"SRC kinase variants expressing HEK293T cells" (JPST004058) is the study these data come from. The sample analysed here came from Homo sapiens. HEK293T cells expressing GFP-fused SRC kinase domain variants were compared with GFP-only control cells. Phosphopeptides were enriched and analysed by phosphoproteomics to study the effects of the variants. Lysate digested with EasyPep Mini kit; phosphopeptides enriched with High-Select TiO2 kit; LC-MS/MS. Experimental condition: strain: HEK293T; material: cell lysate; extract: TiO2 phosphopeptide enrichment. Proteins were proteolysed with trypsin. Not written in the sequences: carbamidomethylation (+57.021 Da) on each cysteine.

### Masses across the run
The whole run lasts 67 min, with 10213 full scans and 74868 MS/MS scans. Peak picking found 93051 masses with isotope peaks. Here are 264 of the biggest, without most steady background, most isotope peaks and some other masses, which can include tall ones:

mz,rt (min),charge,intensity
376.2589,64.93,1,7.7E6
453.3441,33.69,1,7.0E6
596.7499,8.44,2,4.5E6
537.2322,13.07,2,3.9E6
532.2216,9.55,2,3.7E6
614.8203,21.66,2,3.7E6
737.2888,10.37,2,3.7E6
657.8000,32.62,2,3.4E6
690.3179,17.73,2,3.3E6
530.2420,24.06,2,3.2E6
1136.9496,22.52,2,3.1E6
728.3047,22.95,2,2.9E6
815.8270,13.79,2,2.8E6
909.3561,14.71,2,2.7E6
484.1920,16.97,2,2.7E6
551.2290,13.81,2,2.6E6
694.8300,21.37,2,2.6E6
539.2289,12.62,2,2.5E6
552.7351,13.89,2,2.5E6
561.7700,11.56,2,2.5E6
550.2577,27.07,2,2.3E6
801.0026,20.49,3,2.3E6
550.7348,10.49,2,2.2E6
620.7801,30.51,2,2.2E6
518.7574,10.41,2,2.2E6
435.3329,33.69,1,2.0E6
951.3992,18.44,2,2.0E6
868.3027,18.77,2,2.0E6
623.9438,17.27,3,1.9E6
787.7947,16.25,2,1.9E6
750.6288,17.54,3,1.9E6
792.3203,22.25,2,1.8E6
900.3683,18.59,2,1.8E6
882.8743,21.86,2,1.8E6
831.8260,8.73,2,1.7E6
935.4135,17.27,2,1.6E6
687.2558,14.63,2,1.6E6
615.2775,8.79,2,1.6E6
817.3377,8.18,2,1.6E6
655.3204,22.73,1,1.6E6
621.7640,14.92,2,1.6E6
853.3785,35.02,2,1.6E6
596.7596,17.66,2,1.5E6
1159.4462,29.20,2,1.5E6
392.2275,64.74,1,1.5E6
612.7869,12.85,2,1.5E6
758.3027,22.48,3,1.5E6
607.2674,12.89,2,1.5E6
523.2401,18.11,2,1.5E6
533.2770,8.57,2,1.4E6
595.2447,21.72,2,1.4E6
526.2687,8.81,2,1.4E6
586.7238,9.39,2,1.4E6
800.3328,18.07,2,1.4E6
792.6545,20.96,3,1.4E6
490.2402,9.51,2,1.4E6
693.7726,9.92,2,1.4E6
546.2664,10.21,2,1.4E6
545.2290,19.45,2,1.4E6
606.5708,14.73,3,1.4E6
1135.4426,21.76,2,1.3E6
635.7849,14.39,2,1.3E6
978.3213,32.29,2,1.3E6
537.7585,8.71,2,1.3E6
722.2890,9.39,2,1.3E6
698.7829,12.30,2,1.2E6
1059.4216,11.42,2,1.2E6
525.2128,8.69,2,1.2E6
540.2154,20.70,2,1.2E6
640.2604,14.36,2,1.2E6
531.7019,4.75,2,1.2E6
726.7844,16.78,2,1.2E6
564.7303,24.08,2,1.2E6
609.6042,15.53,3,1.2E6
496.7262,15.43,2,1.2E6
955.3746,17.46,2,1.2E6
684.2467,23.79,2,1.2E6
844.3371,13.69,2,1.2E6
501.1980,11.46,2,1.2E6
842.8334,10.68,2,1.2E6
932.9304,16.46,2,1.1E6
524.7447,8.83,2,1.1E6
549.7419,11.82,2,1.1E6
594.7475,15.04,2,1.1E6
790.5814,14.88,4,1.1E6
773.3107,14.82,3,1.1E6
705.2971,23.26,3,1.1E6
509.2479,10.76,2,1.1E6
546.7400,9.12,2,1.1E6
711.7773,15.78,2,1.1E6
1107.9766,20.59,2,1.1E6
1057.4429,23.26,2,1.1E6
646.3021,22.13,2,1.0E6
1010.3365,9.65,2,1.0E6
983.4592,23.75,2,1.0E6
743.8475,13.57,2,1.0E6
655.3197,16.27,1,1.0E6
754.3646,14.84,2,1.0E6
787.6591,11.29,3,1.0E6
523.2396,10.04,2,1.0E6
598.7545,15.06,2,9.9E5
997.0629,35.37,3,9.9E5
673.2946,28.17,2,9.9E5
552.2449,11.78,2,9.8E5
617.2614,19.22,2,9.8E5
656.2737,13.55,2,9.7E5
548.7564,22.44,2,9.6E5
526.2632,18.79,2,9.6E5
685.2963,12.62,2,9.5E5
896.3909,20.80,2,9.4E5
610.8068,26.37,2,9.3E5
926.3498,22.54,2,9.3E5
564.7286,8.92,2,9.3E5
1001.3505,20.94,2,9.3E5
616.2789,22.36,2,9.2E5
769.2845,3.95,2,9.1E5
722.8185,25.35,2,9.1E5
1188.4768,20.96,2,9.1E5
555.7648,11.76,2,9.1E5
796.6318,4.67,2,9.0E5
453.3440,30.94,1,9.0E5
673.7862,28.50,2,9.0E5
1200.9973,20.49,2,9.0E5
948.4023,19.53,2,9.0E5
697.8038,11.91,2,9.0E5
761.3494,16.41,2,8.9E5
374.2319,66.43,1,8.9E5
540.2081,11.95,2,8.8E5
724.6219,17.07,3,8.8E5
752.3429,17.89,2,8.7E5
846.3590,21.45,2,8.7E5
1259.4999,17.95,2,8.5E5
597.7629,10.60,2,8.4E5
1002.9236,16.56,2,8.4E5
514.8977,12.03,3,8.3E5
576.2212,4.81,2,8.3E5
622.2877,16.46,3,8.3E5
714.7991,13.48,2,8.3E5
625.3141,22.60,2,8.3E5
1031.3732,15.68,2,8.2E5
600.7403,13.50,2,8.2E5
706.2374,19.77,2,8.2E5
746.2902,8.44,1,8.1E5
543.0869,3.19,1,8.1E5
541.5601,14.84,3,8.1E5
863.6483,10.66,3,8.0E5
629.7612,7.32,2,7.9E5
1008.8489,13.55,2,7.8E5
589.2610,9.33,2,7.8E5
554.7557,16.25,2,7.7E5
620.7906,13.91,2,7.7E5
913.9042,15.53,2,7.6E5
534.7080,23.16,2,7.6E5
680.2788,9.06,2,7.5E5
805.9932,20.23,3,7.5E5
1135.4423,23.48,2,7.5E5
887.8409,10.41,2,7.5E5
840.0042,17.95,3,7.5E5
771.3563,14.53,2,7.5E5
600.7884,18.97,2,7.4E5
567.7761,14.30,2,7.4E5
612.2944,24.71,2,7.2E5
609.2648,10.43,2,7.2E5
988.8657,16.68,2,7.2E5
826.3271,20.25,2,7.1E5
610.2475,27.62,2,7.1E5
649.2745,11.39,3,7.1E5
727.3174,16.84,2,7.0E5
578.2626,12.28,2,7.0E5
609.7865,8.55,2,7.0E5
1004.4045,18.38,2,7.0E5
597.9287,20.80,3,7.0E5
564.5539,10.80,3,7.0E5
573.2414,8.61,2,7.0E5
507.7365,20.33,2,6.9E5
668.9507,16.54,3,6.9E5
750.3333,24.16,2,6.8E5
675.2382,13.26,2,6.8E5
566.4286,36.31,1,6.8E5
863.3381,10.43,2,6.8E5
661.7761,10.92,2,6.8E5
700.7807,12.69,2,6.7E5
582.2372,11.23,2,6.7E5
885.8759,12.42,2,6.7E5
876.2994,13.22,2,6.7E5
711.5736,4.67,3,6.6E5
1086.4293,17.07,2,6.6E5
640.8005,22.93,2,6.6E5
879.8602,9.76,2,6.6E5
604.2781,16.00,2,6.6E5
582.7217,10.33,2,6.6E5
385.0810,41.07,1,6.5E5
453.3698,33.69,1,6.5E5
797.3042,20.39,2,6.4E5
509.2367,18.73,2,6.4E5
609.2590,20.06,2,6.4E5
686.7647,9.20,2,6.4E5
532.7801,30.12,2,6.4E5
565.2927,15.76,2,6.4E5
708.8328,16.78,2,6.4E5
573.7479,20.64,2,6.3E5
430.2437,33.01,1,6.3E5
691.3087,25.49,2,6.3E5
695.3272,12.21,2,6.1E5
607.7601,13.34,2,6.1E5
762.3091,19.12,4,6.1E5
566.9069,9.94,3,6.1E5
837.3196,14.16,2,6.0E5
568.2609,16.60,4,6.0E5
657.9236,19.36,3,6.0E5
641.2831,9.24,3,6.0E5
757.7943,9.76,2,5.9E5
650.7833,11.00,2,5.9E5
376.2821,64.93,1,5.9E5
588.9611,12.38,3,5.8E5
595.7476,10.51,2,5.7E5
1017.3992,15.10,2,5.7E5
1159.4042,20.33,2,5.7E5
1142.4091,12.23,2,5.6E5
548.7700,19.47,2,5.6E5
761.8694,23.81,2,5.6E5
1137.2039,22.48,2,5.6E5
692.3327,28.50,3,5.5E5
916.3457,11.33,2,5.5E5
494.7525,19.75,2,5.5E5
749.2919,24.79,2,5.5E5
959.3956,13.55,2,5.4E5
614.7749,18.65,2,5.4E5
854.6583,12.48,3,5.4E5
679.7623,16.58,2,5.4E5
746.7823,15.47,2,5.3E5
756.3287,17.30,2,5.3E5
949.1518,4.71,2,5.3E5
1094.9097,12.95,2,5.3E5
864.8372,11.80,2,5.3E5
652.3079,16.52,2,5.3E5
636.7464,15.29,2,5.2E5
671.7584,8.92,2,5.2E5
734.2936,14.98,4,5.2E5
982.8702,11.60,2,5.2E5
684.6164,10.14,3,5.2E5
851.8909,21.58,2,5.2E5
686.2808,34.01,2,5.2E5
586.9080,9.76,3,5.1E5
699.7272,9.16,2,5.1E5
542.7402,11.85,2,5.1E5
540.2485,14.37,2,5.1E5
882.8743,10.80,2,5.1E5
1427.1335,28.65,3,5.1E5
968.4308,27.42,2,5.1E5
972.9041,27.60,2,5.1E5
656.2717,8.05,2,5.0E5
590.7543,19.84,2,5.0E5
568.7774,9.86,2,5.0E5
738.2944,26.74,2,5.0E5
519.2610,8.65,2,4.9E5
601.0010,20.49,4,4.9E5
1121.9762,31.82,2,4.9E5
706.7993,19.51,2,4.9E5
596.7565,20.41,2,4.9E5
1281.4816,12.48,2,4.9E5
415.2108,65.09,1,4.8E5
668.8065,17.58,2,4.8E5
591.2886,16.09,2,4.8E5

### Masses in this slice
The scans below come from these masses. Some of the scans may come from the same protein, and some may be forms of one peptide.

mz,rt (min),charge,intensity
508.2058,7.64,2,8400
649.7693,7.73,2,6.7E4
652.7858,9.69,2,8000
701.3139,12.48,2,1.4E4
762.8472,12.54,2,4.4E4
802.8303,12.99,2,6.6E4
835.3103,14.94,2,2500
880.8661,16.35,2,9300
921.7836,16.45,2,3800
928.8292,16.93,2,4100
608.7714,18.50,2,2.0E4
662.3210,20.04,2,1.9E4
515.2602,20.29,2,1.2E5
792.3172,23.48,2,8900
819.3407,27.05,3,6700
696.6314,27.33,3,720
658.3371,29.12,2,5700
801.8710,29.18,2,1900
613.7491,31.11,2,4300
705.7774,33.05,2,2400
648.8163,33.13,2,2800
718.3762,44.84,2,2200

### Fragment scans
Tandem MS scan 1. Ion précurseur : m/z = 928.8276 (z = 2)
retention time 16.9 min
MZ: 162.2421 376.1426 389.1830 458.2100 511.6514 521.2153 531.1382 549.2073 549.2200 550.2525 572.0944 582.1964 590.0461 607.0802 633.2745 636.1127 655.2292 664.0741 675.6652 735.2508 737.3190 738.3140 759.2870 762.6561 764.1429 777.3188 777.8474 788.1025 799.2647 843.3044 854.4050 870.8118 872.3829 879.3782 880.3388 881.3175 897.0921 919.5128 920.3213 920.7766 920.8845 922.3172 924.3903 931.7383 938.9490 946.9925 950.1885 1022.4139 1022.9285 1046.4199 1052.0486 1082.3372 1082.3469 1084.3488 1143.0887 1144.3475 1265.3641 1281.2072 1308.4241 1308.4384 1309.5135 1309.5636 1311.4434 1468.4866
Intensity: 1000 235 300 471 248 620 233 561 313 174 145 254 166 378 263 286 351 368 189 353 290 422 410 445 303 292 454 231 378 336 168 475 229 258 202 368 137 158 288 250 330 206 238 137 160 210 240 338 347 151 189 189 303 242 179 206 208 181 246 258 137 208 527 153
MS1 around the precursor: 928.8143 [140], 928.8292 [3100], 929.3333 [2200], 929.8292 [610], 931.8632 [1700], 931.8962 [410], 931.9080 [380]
Proposed sequence: PYQCPECEY(+79.97)CTNR
Confidence in the match: about even, 60%
Protein: Zinc finger protein 142 (ZNF142, P52746), if the peptide is right
Annotated peaks:
m/z 521.2153: a4
m/z 549.2073: b4
m/z 1082.3469: y7
m/z 389.1830: b3
m/z 920.3213: precursor-NH3^2
m/z 1308.4384: y9
m/z 922.3172: y6
m/z 1468.4866: y10

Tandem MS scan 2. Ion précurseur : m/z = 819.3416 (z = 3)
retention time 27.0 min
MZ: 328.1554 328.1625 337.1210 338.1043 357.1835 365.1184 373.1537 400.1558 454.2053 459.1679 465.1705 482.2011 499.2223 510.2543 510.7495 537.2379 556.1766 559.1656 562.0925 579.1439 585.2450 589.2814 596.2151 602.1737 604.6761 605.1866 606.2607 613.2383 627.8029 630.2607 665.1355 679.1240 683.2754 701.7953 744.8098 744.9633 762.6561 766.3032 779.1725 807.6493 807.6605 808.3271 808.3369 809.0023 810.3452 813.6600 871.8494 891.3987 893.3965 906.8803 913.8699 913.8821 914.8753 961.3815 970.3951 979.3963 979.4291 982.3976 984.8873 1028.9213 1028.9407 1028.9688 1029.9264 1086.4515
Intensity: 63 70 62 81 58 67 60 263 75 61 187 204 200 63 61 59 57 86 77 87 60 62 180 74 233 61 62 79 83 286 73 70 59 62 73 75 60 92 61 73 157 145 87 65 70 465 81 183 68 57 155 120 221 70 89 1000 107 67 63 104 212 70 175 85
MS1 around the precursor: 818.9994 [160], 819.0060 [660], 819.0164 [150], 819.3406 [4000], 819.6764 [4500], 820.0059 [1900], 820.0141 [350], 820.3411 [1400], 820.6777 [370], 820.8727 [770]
Proposed sequence: GNNNVMSNYEAY(+79.97)KPSTGAMGDR
Confidence in the match: about even, 45%
Alternative assignments: GNNNVMSNY(+79.97)EAYKPSTGAMGDR (about even, 40%)
Protein: ATP-dependent RNA helicase DDX42 (DDX42, Q86XP3)
Annotated peaks (top candidate):
m/z 979.3963: y17^2
m/z 813.6600: precursor-NH3^3
m/z 630.2607: b6
m/z 400.1558: b4
m/z 482.2011: b5-NH3
m/z 499.2223: b5
m/z 891.3987: y9
m/z 913.8699: y16^2
m/z 1028.9213: y18^2
m/z 970.3951: y17-H2O^2
m/z 613.2383: b6-NH3
m/z 328.1625: NNV internal
m/z 510.2543: y10^2
m/z 606.2607: y6

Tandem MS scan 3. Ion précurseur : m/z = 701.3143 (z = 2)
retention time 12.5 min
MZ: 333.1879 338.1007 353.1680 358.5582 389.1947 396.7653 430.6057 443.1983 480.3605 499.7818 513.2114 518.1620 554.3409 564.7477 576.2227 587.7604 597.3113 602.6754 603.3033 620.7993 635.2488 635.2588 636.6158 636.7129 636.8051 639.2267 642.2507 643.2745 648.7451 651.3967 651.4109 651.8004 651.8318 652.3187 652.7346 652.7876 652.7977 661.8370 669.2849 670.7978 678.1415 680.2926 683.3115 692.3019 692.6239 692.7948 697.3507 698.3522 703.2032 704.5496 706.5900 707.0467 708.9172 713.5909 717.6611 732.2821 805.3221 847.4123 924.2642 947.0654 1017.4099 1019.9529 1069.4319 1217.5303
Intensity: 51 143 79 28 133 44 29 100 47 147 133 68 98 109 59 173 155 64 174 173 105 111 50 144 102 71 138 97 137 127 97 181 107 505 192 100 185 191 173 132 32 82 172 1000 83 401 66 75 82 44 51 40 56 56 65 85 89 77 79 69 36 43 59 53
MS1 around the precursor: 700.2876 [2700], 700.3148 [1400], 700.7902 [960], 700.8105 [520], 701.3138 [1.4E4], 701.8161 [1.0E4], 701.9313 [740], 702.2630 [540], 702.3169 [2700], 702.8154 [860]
Proposed sequence: EVRPDTQY(+79.97)TGR
Confidence in the match: almost certain, 98%
Protein: 18S rRNA (guanine-N(7))-methyltransferase (BUD23, O43709)
Annotated peaks:
m/z 692.3019: precursor-H2O^2
m/z 652.3187: precursor-H3PO4^2
m/z 692.7948: precursor-NH3^2
m/z 805.3221: y6
m/z 698.3522: b6
m/z 576.2227: y4
m/z 1069.4319: b8
m/z 333.1879: y3
m/z 1017.4099: y8

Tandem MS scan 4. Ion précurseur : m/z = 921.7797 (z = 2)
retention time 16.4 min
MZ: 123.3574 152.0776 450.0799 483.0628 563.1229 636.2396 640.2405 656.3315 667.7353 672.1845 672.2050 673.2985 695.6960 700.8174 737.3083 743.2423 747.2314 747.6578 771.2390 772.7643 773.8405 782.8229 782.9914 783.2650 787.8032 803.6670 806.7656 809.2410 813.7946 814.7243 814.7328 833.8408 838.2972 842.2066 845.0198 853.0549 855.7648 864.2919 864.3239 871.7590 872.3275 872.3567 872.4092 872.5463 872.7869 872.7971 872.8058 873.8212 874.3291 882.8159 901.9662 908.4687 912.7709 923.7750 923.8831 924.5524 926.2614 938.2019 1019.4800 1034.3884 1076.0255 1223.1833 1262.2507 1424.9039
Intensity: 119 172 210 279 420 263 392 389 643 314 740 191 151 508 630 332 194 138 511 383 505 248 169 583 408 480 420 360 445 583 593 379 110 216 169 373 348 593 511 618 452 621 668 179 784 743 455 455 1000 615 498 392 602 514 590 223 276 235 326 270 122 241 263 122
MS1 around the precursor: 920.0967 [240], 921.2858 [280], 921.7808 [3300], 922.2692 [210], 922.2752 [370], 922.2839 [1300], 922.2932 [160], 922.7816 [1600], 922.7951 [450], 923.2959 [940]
Proposed sequence: unassigned

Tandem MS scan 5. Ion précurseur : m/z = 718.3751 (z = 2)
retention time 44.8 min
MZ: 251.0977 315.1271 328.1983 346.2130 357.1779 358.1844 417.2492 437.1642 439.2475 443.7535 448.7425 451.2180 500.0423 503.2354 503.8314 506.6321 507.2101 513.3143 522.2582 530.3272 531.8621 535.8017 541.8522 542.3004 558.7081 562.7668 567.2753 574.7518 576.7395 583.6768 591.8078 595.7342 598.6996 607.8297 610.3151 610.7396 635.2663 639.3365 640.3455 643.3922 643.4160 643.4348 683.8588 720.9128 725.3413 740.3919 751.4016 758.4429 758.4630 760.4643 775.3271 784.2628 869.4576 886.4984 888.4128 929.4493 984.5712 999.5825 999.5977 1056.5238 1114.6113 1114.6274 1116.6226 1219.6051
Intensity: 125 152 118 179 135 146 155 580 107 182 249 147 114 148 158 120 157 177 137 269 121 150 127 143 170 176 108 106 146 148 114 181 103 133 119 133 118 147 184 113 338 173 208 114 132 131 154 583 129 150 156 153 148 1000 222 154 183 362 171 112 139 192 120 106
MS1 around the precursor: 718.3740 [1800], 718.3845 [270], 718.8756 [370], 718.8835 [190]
Proposed sequence: not identified

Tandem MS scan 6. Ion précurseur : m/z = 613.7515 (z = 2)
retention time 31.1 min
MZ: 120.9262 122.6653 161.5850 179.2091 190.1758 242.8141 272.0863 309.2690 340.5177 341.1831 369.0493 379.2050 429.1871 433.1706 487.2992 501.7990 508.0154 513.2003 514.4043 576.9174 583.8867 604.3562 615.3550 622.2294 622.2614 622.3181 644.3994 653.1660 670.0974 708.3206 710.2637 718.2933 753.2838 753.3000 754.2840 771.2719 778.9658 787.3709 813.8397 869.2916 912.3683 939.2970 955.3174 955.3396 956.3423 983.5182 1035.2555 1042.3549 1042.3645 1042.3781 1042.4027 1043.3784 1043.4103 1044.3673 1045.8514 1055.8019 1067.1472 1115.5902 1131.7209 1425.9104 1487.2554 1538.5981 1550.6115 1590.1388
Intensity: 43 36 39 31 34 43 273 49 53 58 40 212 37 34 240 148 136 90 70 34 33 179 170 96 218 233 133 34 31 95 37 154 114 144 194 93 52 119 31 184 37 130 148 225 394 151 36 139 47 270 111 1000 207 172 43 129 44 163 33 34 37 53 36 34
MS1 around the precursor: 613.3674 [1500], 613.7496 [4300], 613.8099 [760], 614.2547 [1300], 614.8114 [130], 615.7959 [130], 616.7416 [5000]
Proposed sequence: AISSDMY(+79.97)FGR
Confidence in the match: highly likely, 90%
Protein: ADP-ribosylation factor GTPase-activating protein 3 (ARFGAP3, Q9NP61)
Annotated peaks:
m/z 955.3396: y7
m/z 379.2050: y3
m/z 753.2838: y5
m/z 622.2294: y4
m/z 341.1831: b4-H2O
m/z 1042.3645: y8

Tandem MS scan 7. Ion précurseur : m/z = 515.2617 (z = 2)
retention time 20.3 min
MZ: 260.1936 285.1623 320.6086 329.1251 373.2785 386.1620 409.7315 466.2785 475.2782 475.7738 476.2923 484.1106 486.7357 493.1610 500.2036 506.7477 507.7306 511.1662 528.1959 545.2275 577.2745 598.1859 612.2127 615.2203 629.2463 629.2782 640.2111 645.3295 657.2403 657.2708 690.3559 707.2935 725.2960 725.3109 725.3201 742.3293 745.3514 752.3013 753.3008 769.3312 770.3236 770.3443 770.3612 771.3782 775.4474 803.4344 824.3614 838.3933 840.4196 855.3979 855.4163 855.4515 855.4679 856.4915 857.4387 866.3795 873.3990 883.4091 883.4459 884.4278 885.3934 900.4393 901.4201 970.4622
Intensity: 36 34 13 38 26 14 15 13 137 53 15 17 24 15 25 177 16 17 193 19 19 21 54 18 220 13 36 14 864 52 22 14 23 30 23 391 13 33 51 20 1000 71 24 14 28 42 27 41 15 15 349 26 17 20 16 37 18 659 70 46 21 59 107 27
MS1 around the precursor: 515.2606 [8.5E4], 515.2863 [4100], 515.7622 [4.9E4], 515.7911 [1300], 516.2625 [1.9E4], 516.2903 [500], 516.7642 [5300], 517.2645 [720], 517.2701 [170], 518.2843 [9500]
Proposed sequence: RQY(+79.97)ELLK
Confidence in the match: almost certain, 99%
Protein: Chromosome-associated kinesin KIF4A (KIF4A, O95239) (or a close relative)
Annotated peaks:
m/z 770.3236: b5
m/z 657.2403: b4
m/z 883.4091: b6
m/z 742.3293: a5
m/z 855.4163: a6
m/z 629.2463: a4
m/z 528.1959: b3
m/z 506.7477: precursor-NH3^2
m/z 753.3008: b5-NH3
m/z 329.1251: b4^2
m/z 866.3795: b6-NH3
m/z 260.1936: y2
m/z 640.2111: b4-NH3
m/z 285.1623: b2
m/z 752.3013: b5-H2O
m/z 373.2785: y3
m/z 500.2036: a3
m/z 873.3990: y6
m/z 511.1662: b3-NH3
m/z 855.3979: y6-H2O
m/z 466.2785: precursor-H3PO4^2
m/z 320.6086: b4-NH3^2
m/z 745.3514: y5

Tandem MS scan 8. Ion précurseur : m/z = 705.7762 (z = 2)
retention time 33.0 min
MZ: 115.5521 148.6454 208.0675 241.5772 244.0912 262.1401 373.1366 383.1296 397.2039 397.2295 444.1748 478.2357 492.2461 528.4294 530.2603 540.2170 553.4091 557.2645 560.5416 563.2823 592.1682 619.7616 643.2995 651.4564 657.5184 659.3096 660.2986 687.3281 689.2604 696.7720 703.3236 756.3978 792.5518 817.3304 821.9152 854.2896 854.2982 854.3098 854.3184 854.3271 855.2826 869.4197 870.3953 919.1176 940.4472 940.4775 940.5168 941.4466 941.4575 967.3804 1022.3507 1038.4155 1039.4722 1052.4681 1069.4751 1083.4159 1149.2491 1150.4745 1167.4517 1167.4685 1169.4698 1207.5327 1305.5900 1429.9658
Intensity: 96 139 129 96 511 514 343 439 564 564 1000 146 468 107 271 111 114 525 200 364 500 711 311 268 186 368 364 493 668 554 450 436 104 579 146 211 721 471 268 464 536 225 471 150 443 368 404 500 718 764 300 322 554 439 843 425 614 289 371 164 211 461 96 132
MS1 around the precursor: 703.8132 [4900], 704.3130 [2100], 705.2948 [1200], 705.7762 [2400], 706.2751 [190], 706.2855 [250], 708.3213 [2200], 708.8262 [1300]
Proposed sequence: DQEALDYFS(+79.97)DK
Confidence in the match: almost certain, 98%
Protein: Bcl-2-associated transcription factor 1 (BCLAF1, Q9NYF8)
Annotated peaks:
m/z 444.1748: b4
m/z 1069.4751: y9-H3PO4
m/z 967.3804: y7
m/z 854.2982: y6
m/z 817.3304: b7-H2O
m/z 696.7720: precursor-H2O^2
m/z 557.2645: b5
m/z 262.1401: y2
m/z 244.0912: b2
m/z 941.4466: y8-H3PO4 isotope
m/z 940.4472: y8-H3PO4
m/z 373.1366: b3
m/z 1038.4155: y8
m/z 869.4197: y7-H3PO4
m/z 1167.4685: y9
m/z 478.2357: y4-H3PO4

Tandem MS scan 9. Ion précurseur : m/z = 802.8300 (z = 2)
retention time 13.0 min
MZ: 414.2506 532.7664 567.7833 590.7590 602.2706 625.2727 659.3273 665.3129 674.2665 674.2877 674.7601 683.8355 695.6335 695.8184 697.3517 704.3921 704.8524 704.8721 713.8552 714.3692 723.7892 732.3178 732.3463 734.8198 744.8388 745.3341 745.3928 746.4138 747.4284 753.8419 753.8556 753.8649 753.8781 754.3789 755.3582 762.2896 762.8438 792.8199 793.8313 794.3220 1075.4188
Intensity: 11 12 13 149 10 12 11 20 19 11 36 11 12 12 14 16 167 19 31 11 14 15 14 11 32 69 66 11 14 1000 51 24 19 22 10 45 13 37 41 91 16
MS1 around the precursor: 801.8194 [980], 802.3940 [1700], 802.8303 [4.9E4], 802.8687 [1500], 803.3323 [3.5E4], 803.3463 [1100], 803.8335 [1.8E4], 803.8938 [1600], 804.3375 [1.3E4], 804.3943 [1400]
Proposed sequence: ASVS(+79.97)GPNS(+79.97)PSETRR
Confidence in the match: highly likely, 90%
Protein: E3 ubiquitin-protein ligase Midline-1 (MID1, O15344)
Annotated peaks:
m/z 753.8419: precursor-H3PO4^2
m/z 590.7590: y10^2
m/z 794.3220: precursor-NH3^2
m/z 745.3928: y6
m/z 762.2896: b8-H3PO4
m/z 793.8313: precursor-H2O^2
m/z 674.2665: y11^2
m/z 1075.4188: b11-H3PO4
m/z 723.7892: y12^2
m/z 625.2727: y11-H3PO4^2
m/z 414.2506: y3-H2O

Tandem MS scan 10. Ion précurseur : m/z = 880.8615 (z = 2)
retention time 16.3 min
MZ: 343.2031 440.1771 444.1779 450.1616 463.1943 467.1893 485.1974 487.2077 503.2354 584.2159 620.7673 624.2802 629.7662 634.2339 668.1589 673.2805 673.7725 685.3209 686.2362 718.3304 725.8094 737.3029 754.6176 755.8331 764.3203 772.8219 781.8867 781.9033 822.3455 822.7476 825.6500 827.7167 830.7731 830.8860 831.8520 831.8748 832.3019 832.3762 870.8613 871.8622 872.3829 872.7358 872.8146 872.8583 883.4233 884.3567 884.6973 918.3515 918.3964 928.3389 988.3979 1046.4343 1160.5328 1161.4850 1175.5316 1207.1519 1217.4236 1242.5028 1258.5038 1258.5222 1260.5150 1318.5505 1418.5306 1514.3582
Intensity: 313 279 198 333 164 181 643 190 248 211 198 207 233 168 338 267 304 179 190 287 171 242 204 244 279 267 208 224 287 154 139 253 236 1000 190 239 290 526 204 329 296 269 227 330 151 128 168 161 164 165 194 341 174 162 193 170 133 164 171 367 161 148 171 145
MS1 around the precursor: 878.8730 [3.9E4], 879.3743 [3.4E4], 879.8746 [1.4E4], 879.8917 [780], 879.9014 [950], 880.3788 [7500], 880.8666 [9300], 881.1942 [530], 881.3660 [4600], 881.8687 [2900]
Proposed sequence: SEAAGSPDQGSTYS(+79.97)PAR
Confidence in the match: more likely than not, 75%
Alternative assignments: SEAAGSPDQGST(+79.97)YSPAR (less likely, 10%)
Protein: Chloride channel CLIC-like protein 1 (CLCC1, Q96S66)
Annotated peaks (top candidate):
m/z 485.1974: b6-H2O
m/z 1046.4343: y9
m/z 871.8622: precursor-H2O^2
m/z 343.2031: y3
m/z 764.3203: y15-NH3^2
m/z 673.2805: y5
m/z 772.8219: y15^2
m/z 737.3029: y14^2
m/z 831.8748: precursor-H3PO4^2
m/z 629.7662: y11^2
m/z 624.2802: y12-H3PO4^2
m/z 1160.5328: y11-H3PO4
m/z 1258.5038: y11
m/z 1418.5306: b14

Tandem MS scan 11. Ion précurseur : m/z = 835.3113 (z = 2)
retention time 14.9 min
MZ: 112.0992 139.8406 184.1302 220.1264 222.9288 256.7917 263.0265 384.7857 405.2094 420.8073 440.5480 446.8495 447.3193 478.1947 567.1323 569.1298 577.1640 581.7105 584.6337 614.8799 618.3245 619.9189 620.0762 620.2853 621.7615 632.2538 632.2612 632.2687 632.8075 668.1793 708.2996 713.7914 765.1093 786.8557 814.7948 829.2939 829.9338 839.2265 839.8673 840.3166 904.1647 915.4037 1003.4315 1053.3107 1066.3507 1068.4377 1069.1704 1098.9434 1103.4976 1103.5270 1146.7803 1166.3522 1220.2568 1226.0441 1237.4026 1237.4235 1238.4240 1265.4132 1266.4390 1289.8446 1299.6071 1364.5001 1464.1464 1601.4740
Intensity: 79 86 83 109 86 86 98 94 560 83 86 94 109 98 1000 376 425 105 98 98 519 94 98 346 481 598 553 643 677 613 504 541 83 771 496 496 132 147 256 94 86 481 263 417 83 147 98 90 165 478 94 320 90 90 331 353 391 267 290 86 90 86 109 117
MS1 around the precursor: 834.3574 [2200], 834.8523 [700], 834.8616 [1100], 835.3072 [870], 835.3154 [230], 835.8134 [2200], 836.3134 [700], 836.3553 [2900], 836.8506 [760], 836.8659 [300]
Proposed sequence: Y(+79.97)YCTSCHNVTER
Confidence in the match: almost certain, 99%
Protein: TATA box-binding protein-associated factor RNA polymerase I subunit B (TAF1B, Q53T94)
Annotated peaks:
m/z 567.1323: b3
m/z 668.1793: b4
m/z 405.2094: y3
m/z 632.2612: y10^2
m/z 713.7914: y11^2
m/z 618.3245: y5
m/z 915.4037: y7
m/z 1238.4240: a9 isotope
m/z 1237.4235: a9
m/z 1166.3522: b8
m/z 1265.4132: b9
m/z 1103.4976: y9

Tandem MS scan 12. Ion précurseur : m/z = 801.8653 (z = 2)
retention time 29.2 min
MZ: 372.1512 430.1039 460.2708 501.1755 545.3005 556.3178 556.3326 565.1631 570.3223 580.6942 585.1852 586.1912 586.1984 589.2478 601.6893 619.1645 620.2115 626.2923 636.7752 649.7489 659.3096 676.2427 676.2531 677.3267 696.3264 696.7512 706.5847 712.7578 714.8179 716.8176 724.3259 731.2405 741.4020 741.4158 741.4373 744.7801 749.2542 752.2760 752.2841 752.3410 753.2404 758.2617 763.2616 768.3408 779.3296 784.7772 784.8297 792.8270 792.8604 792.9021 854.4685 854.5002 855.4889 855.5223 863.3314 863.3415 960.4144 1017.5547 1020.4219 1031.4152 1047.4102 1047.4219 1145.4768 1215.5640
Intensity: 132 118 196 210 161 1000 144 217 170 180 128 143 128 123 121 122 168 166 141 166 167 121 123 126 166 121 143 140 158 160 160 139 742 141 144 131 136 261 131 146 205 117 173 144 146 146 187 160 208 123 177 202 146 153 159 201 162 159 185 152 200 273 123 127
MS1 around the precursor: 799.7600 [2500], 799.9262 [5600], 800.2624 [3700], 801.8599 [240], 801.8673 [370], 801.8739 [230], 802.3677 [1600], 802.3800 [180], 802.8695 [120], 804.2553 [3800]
Proposed sequence: VGEY(+79.97)GYLGQPNAVR
Confidence in the match: more likely than not, 75%
Alternative assignments: VGEYGY(+79.97)LGQPNAVR (less likely, 10%)
Protein: Homeobox protein Hox-A1 (HOXA1, P49639)
Annotated peaks (top candidate):
m/z 556.3178: y5
m/z 741.4020: y7
m/z 1047.4219: b9
m/z 792.8604: precursor-H2O^2
m/z 854.4685: y8
m/z 659.3096: y11^2
m/z 1017.5547: y9
m/z 714.8179: y12-H2O^2
m/z 752.3410: y13^2
m/z 586.1912: b5
m/z 731.2405: b6-H2O
m/z 749.2542: b6
m/z 430.1039: GEY(+79.97) internal

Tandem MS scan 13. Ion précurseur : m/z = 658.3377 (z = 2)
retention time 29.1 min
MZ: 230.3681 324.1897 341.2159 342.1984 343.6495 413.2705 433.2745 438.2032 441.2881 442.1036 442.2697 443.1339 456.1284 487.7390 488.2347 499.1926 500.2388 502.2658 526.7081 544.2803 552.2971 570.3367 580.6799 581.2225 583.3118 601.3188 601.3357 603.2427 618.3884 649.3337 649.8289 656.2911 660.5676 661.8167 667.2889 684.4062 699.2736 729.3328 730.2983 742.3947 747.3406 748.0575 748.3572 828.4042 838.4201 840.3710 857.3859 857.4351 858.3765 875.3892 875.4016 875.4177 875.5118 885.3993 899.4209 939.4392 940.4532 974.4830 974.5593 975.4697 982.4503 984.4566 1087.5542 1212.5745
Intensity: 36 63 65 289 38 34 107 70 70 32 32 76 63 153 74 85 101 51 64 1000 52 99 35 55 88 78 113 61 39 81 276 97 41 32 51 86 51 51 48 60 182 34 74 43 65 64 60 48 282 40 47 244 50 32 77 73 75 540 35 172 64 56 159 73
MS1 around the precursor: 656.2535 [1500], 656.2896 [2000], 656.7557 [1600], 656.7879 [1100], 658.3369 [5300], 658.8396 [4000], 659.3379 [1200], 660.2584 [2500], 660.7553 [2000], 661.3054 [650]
Proposed sequence: DLLVQY(+79.97)ATGKK
Confidence in the match: almost certain, 99%
Protein: Protein SDA1 homolog (SDAD1, Q9NVU7)
Annotated peaks:
m/z 544.2803: y9^2
m/z 974.4830: y8
m/z 342.1984: b3
m/z 858.3765: y7-NH3
m/z 649.8289: precursor-NH3^2
m/z 747.3406: y6
m/z 1087.5542: y9
m/z 487.7390: y8^2
m/z 433.2745: y4
m/z 649.3337: precursor-H2O^2
m/z 443.1339: QY(+79.97)A internal
m/z 438.2032: y7^2
m/z 341.2159: LVQ internal
m/z 324.1897: b3-H2O
m/z 857.3859: y7-H2O
m/z 984.4566: b8
m/z 552.2971: b5-NH3
m/z 729.3328: y6-H2O
m/z 875.4016: y7

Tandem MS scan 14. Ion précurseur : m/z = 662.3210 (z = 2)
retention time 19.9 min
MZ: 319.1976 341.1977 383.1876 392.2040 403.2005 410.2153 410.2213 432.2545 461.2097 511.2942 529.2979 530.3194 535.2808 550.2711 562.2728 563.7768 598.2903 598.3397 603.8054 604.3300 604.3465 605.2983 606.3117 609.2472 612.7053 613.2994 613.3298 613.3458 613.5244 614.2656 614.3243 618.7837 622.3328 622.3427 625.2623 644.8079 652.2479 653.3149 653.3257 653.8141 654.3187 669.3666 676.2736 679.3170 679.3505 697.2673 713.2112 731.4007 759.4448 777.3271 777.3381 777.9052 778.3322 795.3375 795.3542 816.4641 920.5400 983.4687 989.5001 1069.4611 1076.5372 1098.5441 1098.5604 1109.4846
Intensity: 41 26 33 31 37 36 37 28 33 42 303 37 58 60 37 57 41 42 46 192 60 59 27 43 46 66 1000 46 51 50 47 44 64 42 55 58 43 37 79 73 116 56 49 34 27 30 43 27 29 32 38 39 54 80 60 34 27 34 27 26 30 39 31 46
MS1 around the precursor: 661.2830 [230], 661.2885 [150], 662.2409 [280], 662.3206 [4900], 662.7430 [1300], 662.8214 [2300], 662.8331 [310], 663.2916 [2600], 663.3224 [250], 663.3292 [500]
Proposed sequence: RPSS(+79.97)TSVPLGDK
Confidence in the match: about even, 45%
Alternative assignments: RPSST(+79.97)SVPLGDK (less likely, 20%); RPSSTS(+79.97)VPLGDK (less likely, 20%); RPS(+79.97)STSVPLGDK (less likely, 10%)
Protein: Nuclear distribution protein nudE homolog 1 (NDE1, Q9NXR1)
Annotated peaks (top candidate):
m/z 613.3298: precursor-H3PO4^2
m/z 529.2979: y5
m/z 654.3187: precursor-NH3^2 isotope
m/z 795.3375: b7
m/z 653.8141: precursor-NH3^2
m/z 535.2808: y11-H3PO4^2
m/z 609.2472: b5
m/z 511.2942: y5-H2O
m/z 598.2903: b6-H3PO4
m/z 653.3149: precursor-H2O^2
m/z 410.2153: b4-H3PO4
m/z 777.3271: b7-H2O
m/z 341.1977: b3

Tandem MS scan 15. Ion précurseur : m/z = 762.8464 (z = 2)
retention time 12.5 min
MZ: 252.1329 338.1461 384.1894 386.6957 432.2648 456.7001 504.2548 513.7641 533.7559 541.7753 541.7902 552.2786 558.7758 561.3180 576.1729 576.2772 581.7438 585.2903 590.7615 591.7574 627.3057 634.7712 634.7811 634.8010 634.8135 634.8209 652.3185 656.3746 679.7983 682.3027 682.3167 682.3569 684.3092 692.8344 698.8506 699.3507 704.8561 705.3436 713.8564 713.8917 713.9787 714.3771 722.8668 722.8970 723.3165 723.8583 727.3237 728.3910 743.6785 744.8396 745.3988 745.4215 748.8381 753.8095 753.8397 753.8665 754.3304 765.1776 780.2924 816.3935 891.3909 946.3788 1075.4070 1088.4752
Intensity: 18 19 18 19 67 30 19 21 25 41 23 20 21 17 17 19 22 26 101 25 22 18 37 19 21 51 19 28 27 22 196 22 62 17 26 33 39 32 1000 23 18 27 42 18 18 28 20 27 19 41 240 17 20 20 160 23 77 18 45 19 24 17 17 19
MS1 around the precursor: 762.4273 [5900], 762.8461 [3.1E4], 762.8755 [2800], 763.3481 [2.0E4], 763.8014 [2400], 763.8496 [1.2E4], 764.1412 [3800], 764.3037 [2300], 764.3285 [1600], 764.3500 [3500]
Proposed sequence: ASVSGPNS(+79.97)PSETRR
Confidence in the match: almost certain, 99%
Protein: E3 ubiquitin-protein ligase Midline-1 (MID1, O15344)
Annotated peaks:
m/z 713.8564: precursor-H3PO4^2
m/z 745.3988: y6
m/z 682.3167: b8-H3PO4
m/z 753.8397: precursor-H2O^2
m/z 590.7615: y10^2
m/z 754.3304: precursor-NH3^2
m/z 432.2648: y3
m/z 634.8209: y12-H3PO4^2
m/z 780.2924: b8
m/z 541.7753: y10-H3PO4^2
m/z 456.7001: y7^2
m/z 585.2903: y11-H3PO4^2
m/z 581.7438: y10-H2O^2
m/z 727.3237: y13^2
m/z 384.1894: b5-H2O
m/z 946.3788: b10-H2O
m/z 1075.4070: b11-H2O
m/z 561.3180: y4

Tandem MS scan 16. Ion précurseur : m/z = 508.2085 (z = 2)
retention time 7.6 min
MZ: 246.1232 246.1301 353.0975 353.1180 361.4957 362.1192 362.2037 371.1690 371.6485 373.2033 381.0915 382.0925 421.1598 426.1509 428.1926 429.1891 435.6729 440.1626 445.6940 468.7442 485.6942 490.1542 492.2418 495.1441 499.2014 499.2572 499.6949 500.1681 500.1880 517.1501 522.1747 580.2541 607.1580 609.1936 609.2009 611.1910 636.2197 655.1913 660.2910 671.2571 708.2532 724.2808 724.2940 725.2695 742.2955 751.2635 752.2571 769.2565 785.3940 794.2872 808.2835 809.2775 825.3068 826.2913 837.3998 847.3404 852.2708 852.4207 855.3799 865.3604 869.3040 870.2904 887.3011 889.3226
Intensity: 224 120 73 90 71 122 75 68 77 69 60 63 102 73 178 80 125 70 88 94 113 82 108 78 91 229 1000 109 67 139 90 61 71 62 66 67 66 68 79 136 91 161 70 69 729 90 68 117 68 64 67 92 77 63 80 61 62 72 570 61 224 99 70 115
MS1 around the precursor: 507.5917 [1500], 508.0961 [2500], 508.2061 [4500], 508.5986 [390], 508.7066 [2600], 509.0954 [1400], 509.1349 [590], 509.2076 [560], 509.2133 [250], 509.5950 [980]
Proposed sequence: CLY(+79.97)HNTK
Confidence in the match: almost certain, 99%
Protein: WD repeat-containing protein 26 (WDR26, Q9H7D7)
Annotated peaks:
m/z 499.6949: precursor-NH3^2
m/z 742.2955: y5
m/z 855.3799: y6
m/z 499.2572: y4
m/z 869.3040: b6
m/z 428.1926: y6^2
m/z 724.2808: y5-H2O
m/z 517.1501: b3
m/z 246.1301: a2
m/z 499.2014: precursor-H2O^2
m/z 371.6485: y5^2
m/z 362.2037: y3
m/z 426.1509: b6-H2O^2
m/z 725.2695: y5-NH3
m/z 852.2708: b6-NH3

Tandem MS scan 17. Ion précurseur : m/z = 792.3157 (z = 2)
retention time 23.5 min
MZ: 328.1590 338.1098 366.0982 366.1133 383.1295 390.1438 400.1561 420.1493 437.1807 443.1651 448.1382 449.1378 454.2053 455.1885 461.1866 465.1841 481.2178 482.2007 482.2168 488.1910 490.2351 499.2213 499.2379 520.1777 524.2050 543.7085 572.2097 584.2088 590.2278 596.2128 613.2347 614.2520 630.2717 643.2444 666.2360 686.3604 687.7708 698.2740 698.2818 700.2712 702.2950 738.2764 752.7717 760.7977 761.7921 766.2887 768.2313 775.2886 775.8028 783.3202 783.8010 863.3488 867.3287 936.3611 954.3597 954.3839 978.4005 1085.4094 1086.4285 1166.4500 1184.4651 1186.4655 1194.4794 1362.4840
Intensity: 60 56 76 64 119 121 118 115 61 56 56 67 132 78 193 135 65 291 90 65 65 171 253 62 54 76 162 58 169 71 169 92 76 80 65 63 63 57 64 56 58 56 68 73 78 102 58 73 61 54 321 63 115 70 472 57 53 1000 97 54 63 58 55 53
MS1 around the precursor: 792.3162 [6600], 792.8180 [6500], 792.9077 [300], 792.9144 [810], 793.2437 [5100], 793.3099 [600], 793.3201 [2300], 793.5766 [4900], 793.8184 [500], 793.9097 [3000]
Proposed sequence: GNNNVMSNYEAY(+79.97)K
Confidence in the match: almost certain, 99%
Protein: ATP-dependent RNA helicase DDX42 (DDX42, Q86XP3)
Annotated peaks:
m/z 1085.4094: y8
m/z 954.3597: y7
m/z 783.8010: precursor-NH3^2
m/z 482.2007: b5-NH3
m/z 461.1866: y3
m/z 499.2213: b5
m/z 590.2278: y4
m/z 613.2347: b6-NH3
m/z 572.2097: y4-H2O
m/z 390.1438: y2
m/z 383.1295: b4-NH3
m/z 400.1561: b4
m/z 867.3287: y6
m/z 630.2717: b6
m/z 936.3611: y7-H2O
m/z 481.2178: b5-H2O
m/z 1184.4651: y9
m/z 328.1590: NNV internal
m/z 698.2740: y11-NH3^2
m/z 700.2712: b7-NH3
m/z 1194.4794: b11
m/z 783.3202: precursor-H2O^2
m/z 1166.4500: y9-H2O

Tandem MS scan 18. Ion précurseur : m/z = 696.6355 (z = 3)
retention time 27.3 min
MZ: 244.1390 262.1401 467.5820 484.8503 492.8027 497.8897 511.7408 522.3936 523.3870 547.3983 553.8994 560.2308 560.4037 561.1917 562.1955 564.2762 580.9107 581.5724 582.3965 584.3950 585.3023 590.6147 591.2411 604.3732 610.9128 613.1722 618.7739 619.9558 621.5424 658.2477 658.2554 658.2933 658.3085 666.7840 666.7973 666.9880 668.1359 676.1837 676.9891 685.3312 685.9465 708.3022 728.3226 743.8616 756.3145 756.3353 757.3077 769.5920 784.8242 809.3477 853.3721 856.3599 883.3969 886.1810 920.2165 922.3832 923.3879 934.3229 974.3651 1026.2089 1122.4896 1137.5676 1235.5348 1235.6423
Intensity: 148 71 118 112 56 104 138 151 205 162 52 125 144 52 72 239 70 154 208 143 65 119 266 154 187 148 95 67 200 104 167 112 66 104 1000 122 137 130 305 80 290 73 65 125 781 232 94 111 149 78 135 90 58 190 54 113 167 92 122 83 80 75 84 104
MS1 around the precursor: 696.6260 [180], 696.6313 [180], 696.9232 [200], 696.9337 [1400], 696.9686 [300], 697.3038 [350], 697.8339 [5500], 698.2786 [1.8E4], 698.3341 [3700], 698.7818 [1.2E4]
Proposed sequence: HCFDPVPPAGNSS(+79.97)PTEAPK
Confidence in the match: about even, 50%
Alternative assignments: HCFDPVPPAGNSSPT(+79.97)EAPK (less likely, 5%)
Protein: Zinc finger protein 142 (ZNF142, P52746), if the peptide is right
Annotated peaks (top candidate):
m/z 666.7973: y13^2
m/z 756.3145: b6
m/z 853.3721: b7
m/z 1235.5348: y12
m/z 809.3477: y7
m/z 1137.5676: y12-H3PO4
m/z 728.3226: a6

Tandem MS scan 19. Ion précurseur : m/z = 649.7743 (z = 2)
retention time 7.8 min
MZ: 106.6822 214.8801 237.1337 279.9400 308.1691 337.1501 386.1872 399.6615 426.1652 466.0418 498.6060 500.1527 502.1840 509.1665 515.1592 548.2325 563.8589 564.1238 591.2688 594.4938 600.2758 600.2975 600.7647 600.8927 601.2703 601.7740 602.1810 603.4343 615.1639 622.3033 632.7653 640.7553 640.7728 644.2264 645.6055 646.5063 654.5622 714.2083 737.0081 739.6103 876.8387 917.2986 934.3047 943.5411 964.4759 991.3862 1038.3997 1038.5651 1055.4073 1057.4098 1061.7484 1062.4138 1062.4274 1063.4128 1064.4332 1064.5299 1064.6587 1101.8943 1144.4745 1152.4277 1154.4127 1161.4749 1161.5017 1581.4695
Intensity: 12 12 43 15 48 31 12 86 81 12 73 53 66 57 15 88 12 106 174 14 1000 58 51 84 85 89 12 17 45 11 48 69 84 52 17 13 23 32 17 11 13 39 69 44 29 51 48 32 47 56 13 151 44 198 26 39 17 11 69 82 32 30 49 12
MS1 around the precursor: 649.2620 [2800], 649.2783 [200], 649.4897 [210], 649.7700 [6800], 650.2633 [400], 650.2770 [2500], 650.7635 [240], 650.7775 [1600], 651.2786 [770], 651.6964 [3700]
Proposed sequence: HVATEY(+79.97)QENK
Confidence in the match: almost certain, 98%
Protein: Chromosome-associated kinesin KIF4A (KIF4A, O95239)
Annotated peaks:
m/z 1063.4128: y8 isotope
m/z 1062.4138: y8
m/z 640.7728: precursor-H2O^2
m/z 1152.4277: b9
m/z 1144.4745: y9-NH3
m/z 991.3862: y7
m/z 308.1691: b3
m/z 1038.3997: b8
m/z 237.1337: b2
m/z 1161.4749: y9

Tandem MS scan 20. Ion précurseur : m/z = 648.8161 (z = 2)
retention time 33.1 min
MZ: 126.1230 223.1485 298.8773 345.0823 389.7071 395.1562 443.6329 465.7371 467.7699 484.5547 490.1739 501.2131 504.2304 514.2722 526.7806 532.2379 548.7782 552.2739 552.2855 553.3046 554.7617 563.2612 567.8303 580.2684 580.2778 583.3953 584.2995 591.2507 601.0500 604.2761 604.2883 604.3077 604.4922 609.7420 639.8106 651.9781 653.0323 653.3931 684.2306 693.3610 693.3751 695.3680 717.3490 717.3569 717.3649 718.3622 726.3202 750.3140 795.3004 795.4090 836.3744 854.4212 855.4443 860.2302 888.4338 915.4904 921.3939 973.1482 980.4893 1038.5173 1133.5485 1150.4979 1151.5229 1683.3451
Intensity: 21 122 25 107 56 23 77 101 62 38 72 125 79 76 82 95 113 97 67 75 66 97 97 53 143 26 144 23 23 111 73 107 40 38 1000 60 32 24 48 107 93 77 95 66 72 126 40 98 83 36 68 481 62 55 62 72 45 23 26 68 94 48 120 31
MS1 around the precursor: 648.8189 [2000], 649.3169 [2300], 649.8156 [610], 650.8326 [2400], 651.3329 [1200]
Proposed sequence: EAELHLTY(+79.97)LK
Confidence in the match: almost certain, 98%
Protein: RING finger protein 214 (RNF214, Q8ND24)
Annotated peaks:
m/z 639.8106: precursor-H2O^2
m/z 854.4212: y6
m/z 584.2995: y9^2
m/z 548.7782: y8^2
m/z 604.2761: y4
m/z 693.3610: b6
m/z 717.3569: y5
m/z 580.2684: b5
m/z 1150.4979: b9

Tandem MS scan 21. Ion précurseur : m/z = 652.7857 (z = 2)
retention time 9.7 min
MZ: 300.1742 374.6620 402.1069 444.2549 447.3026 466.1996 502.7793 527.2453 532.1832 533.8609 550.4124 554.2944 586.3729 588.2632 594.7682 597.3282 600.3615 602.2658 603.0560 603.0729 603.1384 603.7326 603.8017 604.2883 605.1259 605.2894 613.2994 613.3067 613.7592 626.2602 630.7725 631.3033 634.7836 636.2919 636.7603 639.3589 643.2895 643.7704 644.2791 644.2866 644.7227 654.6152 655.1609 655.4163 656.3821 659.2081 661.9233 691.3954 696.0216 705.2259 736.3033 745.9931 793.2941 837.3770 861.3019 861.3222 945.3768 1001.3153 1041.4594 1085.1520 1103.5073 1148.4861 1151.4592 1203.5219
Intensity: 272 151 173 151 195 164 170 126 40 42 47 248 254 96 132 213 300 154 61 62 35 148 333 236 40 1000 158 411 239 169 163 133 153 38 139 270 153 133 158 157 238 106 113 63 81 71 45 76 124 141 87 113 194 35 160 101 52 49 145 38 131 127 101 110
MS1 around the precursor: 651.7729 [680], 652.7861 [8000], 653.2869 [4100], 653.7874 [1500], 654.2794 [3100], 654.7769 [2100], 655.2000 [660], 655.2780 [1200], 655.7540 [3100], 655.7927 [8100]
Proposed sequence: TTGY(+79.97)SDRPTAR
Confidence in the match: more likely than not, 75%
Alternative assignments: TTGYS(+79.97)DRPTAR (less likely, 10%)
Protein: ADP-ribosylation factor GTPase-activating protein 3 (ARFGAP3, Q9NP61)
Annotated peaks (top candidate):
m/z 603.8017: precursor-H3PO4^2
m/z 600.3615: y5
m/z 644.2791: precursor-NH3^2
m/z 602.2658: y10^2
m/z 444.2549: y4
m/z 705.2259: b6
m/z 1203.5219: y10
m/z 861.3222: b7

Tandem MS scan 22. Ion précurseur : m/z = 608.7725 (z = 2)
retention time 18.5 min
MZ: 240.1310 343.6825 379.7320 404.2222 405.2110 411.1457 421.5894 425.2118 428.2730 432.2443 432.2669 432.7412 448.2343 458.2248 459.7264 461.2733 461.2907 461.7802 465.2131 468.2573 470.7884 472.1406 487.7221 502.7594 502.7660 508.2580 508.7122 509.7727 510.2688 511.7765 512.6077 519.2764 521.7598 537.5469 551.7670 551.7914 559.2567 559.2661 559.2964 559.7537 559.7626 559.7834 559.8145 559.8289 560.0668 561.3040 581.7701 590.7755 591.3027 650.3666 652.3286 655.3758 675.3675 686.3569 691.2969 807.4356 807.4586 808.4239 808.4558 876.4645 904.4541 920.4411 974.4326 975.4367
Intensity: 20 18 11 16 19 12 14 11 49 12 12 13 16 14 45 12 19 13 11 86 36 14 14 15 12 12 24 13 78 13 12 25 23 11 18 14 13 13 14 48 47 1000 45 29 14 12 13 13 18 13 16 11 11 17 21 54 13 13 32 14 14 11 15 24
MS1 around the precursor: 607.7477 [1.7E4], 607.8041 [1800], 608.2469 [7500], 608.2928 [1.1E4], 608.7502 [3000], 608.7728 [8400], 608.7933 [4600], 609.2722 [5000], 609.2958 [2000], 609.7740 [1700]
Proposed sequence: SLS(+79.97)YEEPRR
Confidence in the match: highly likely, 90%
Protein: mRNA-decapping enzyme 1B (DCP1B, Q8IZD4)
Annotated peaks:
m/z 559.7834: precursor-H3PO4^2
m/z 428.2730: y3
m/z 459.7264: y7-H3PO4^2
m/z 508.7122: y7^2
m/z 691.2969: b6-H3PO4
m/z 343.6825: y5^2
m/z 686.3569: y5
m/z 425.2118: y6^2

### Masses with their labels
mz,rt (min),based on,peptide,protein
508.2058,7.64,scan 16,CLY(+79.97)HNTK,WDR26
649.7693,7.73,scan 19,HVATEY(+79.97)QENK,KIF4A
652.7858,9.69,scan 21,TTGY(+79.97)SDRPTAR (site uncertain),ARFGAP3
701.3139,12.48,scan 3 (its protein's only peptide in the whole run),EVRPDTQY(+79.97)TGR,BUD23 (rests on one peptide)
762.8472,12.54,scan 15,ASVSGPNS(+79.97)PSETRR,MID1
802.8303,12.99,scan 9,ASVS(+79.97)GPNS(+79.97)PSETRR,MID1
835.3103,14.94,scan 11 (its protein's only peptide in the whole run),Y(+79.97)YCTSCHNVTER,TAF1B (rests on one peptide)
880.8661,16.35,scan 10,SEAAGSPDQGSTYS(+79.97)PAR (site uncertain),CLCC1
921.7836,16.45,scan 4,no label,-
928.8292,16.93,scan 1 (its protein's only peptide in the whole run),PYQCPECEY(+79.97)CTNR (uncertain),"ZNF142, if the peptide is right (rests on one peptide)"
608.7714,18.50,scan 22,SLS(+79.97)YEEPRR,DCP1B
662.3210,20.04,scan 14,RPSS(+79.97)TSVPLGDK (site uncertain),NDE1
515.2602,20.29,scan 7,RQY(+79.97)ELLK,KIF4A (or a close relative)
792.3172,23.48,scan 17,GNNNVMSNYEAY(+79.97)K,DDX42
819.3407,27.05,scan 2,GNNNVMSNYEAY(+79.97)KPSTGAMGDR (site uncertain),DDX42
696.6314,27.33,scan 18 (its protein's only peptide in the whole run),HCFDPVPPAGNSS(+79.97)PTEAPK (uncertain),"ZNF142, if the peptide is right (rests on one peptide)"
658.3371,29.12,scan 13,DLLVQY(+79.97)ATGKK,SDAD1
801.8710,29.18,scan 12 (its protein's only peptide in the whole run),VGEY(+79.97)GYLGQPNAVR (site uncertain),HOXA1 (rests on one peptide)
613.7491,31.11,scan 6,AISSDMY(+79.97)FGR,ARFGAP3
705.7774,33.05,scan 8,DQEALDYFS(+79.97)DK,BCLAF1
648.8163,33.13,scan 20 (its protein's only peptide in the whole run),EAELHLTY(+79.97)LK,RNF214 (rests on one peptide)
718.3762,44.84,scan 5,no label,-

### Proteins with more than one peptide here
- Scans 2 and 17: 2 peptides of ATP-dependent RNA helicase DDX42 (DDX42, Q86XP3). These scans cover residues 674-695 of its 938 residues.
- Scans 6 and 21: 2 peptides of ADP-ribosylation factor GTPase-activating protein 3 (ARFGAP3, Q9NP61). These scans cover residues 393-403 and 426-435 of its 516 residues.
- Scans 7 and 19: 2 peptides of Chromosome-associated kinesin KIF4A (KIF4A, O95239). These scans cover residues 682-688 and 1195-1204 of its 1232 residues. 1 of the peptides could also come from a close relative.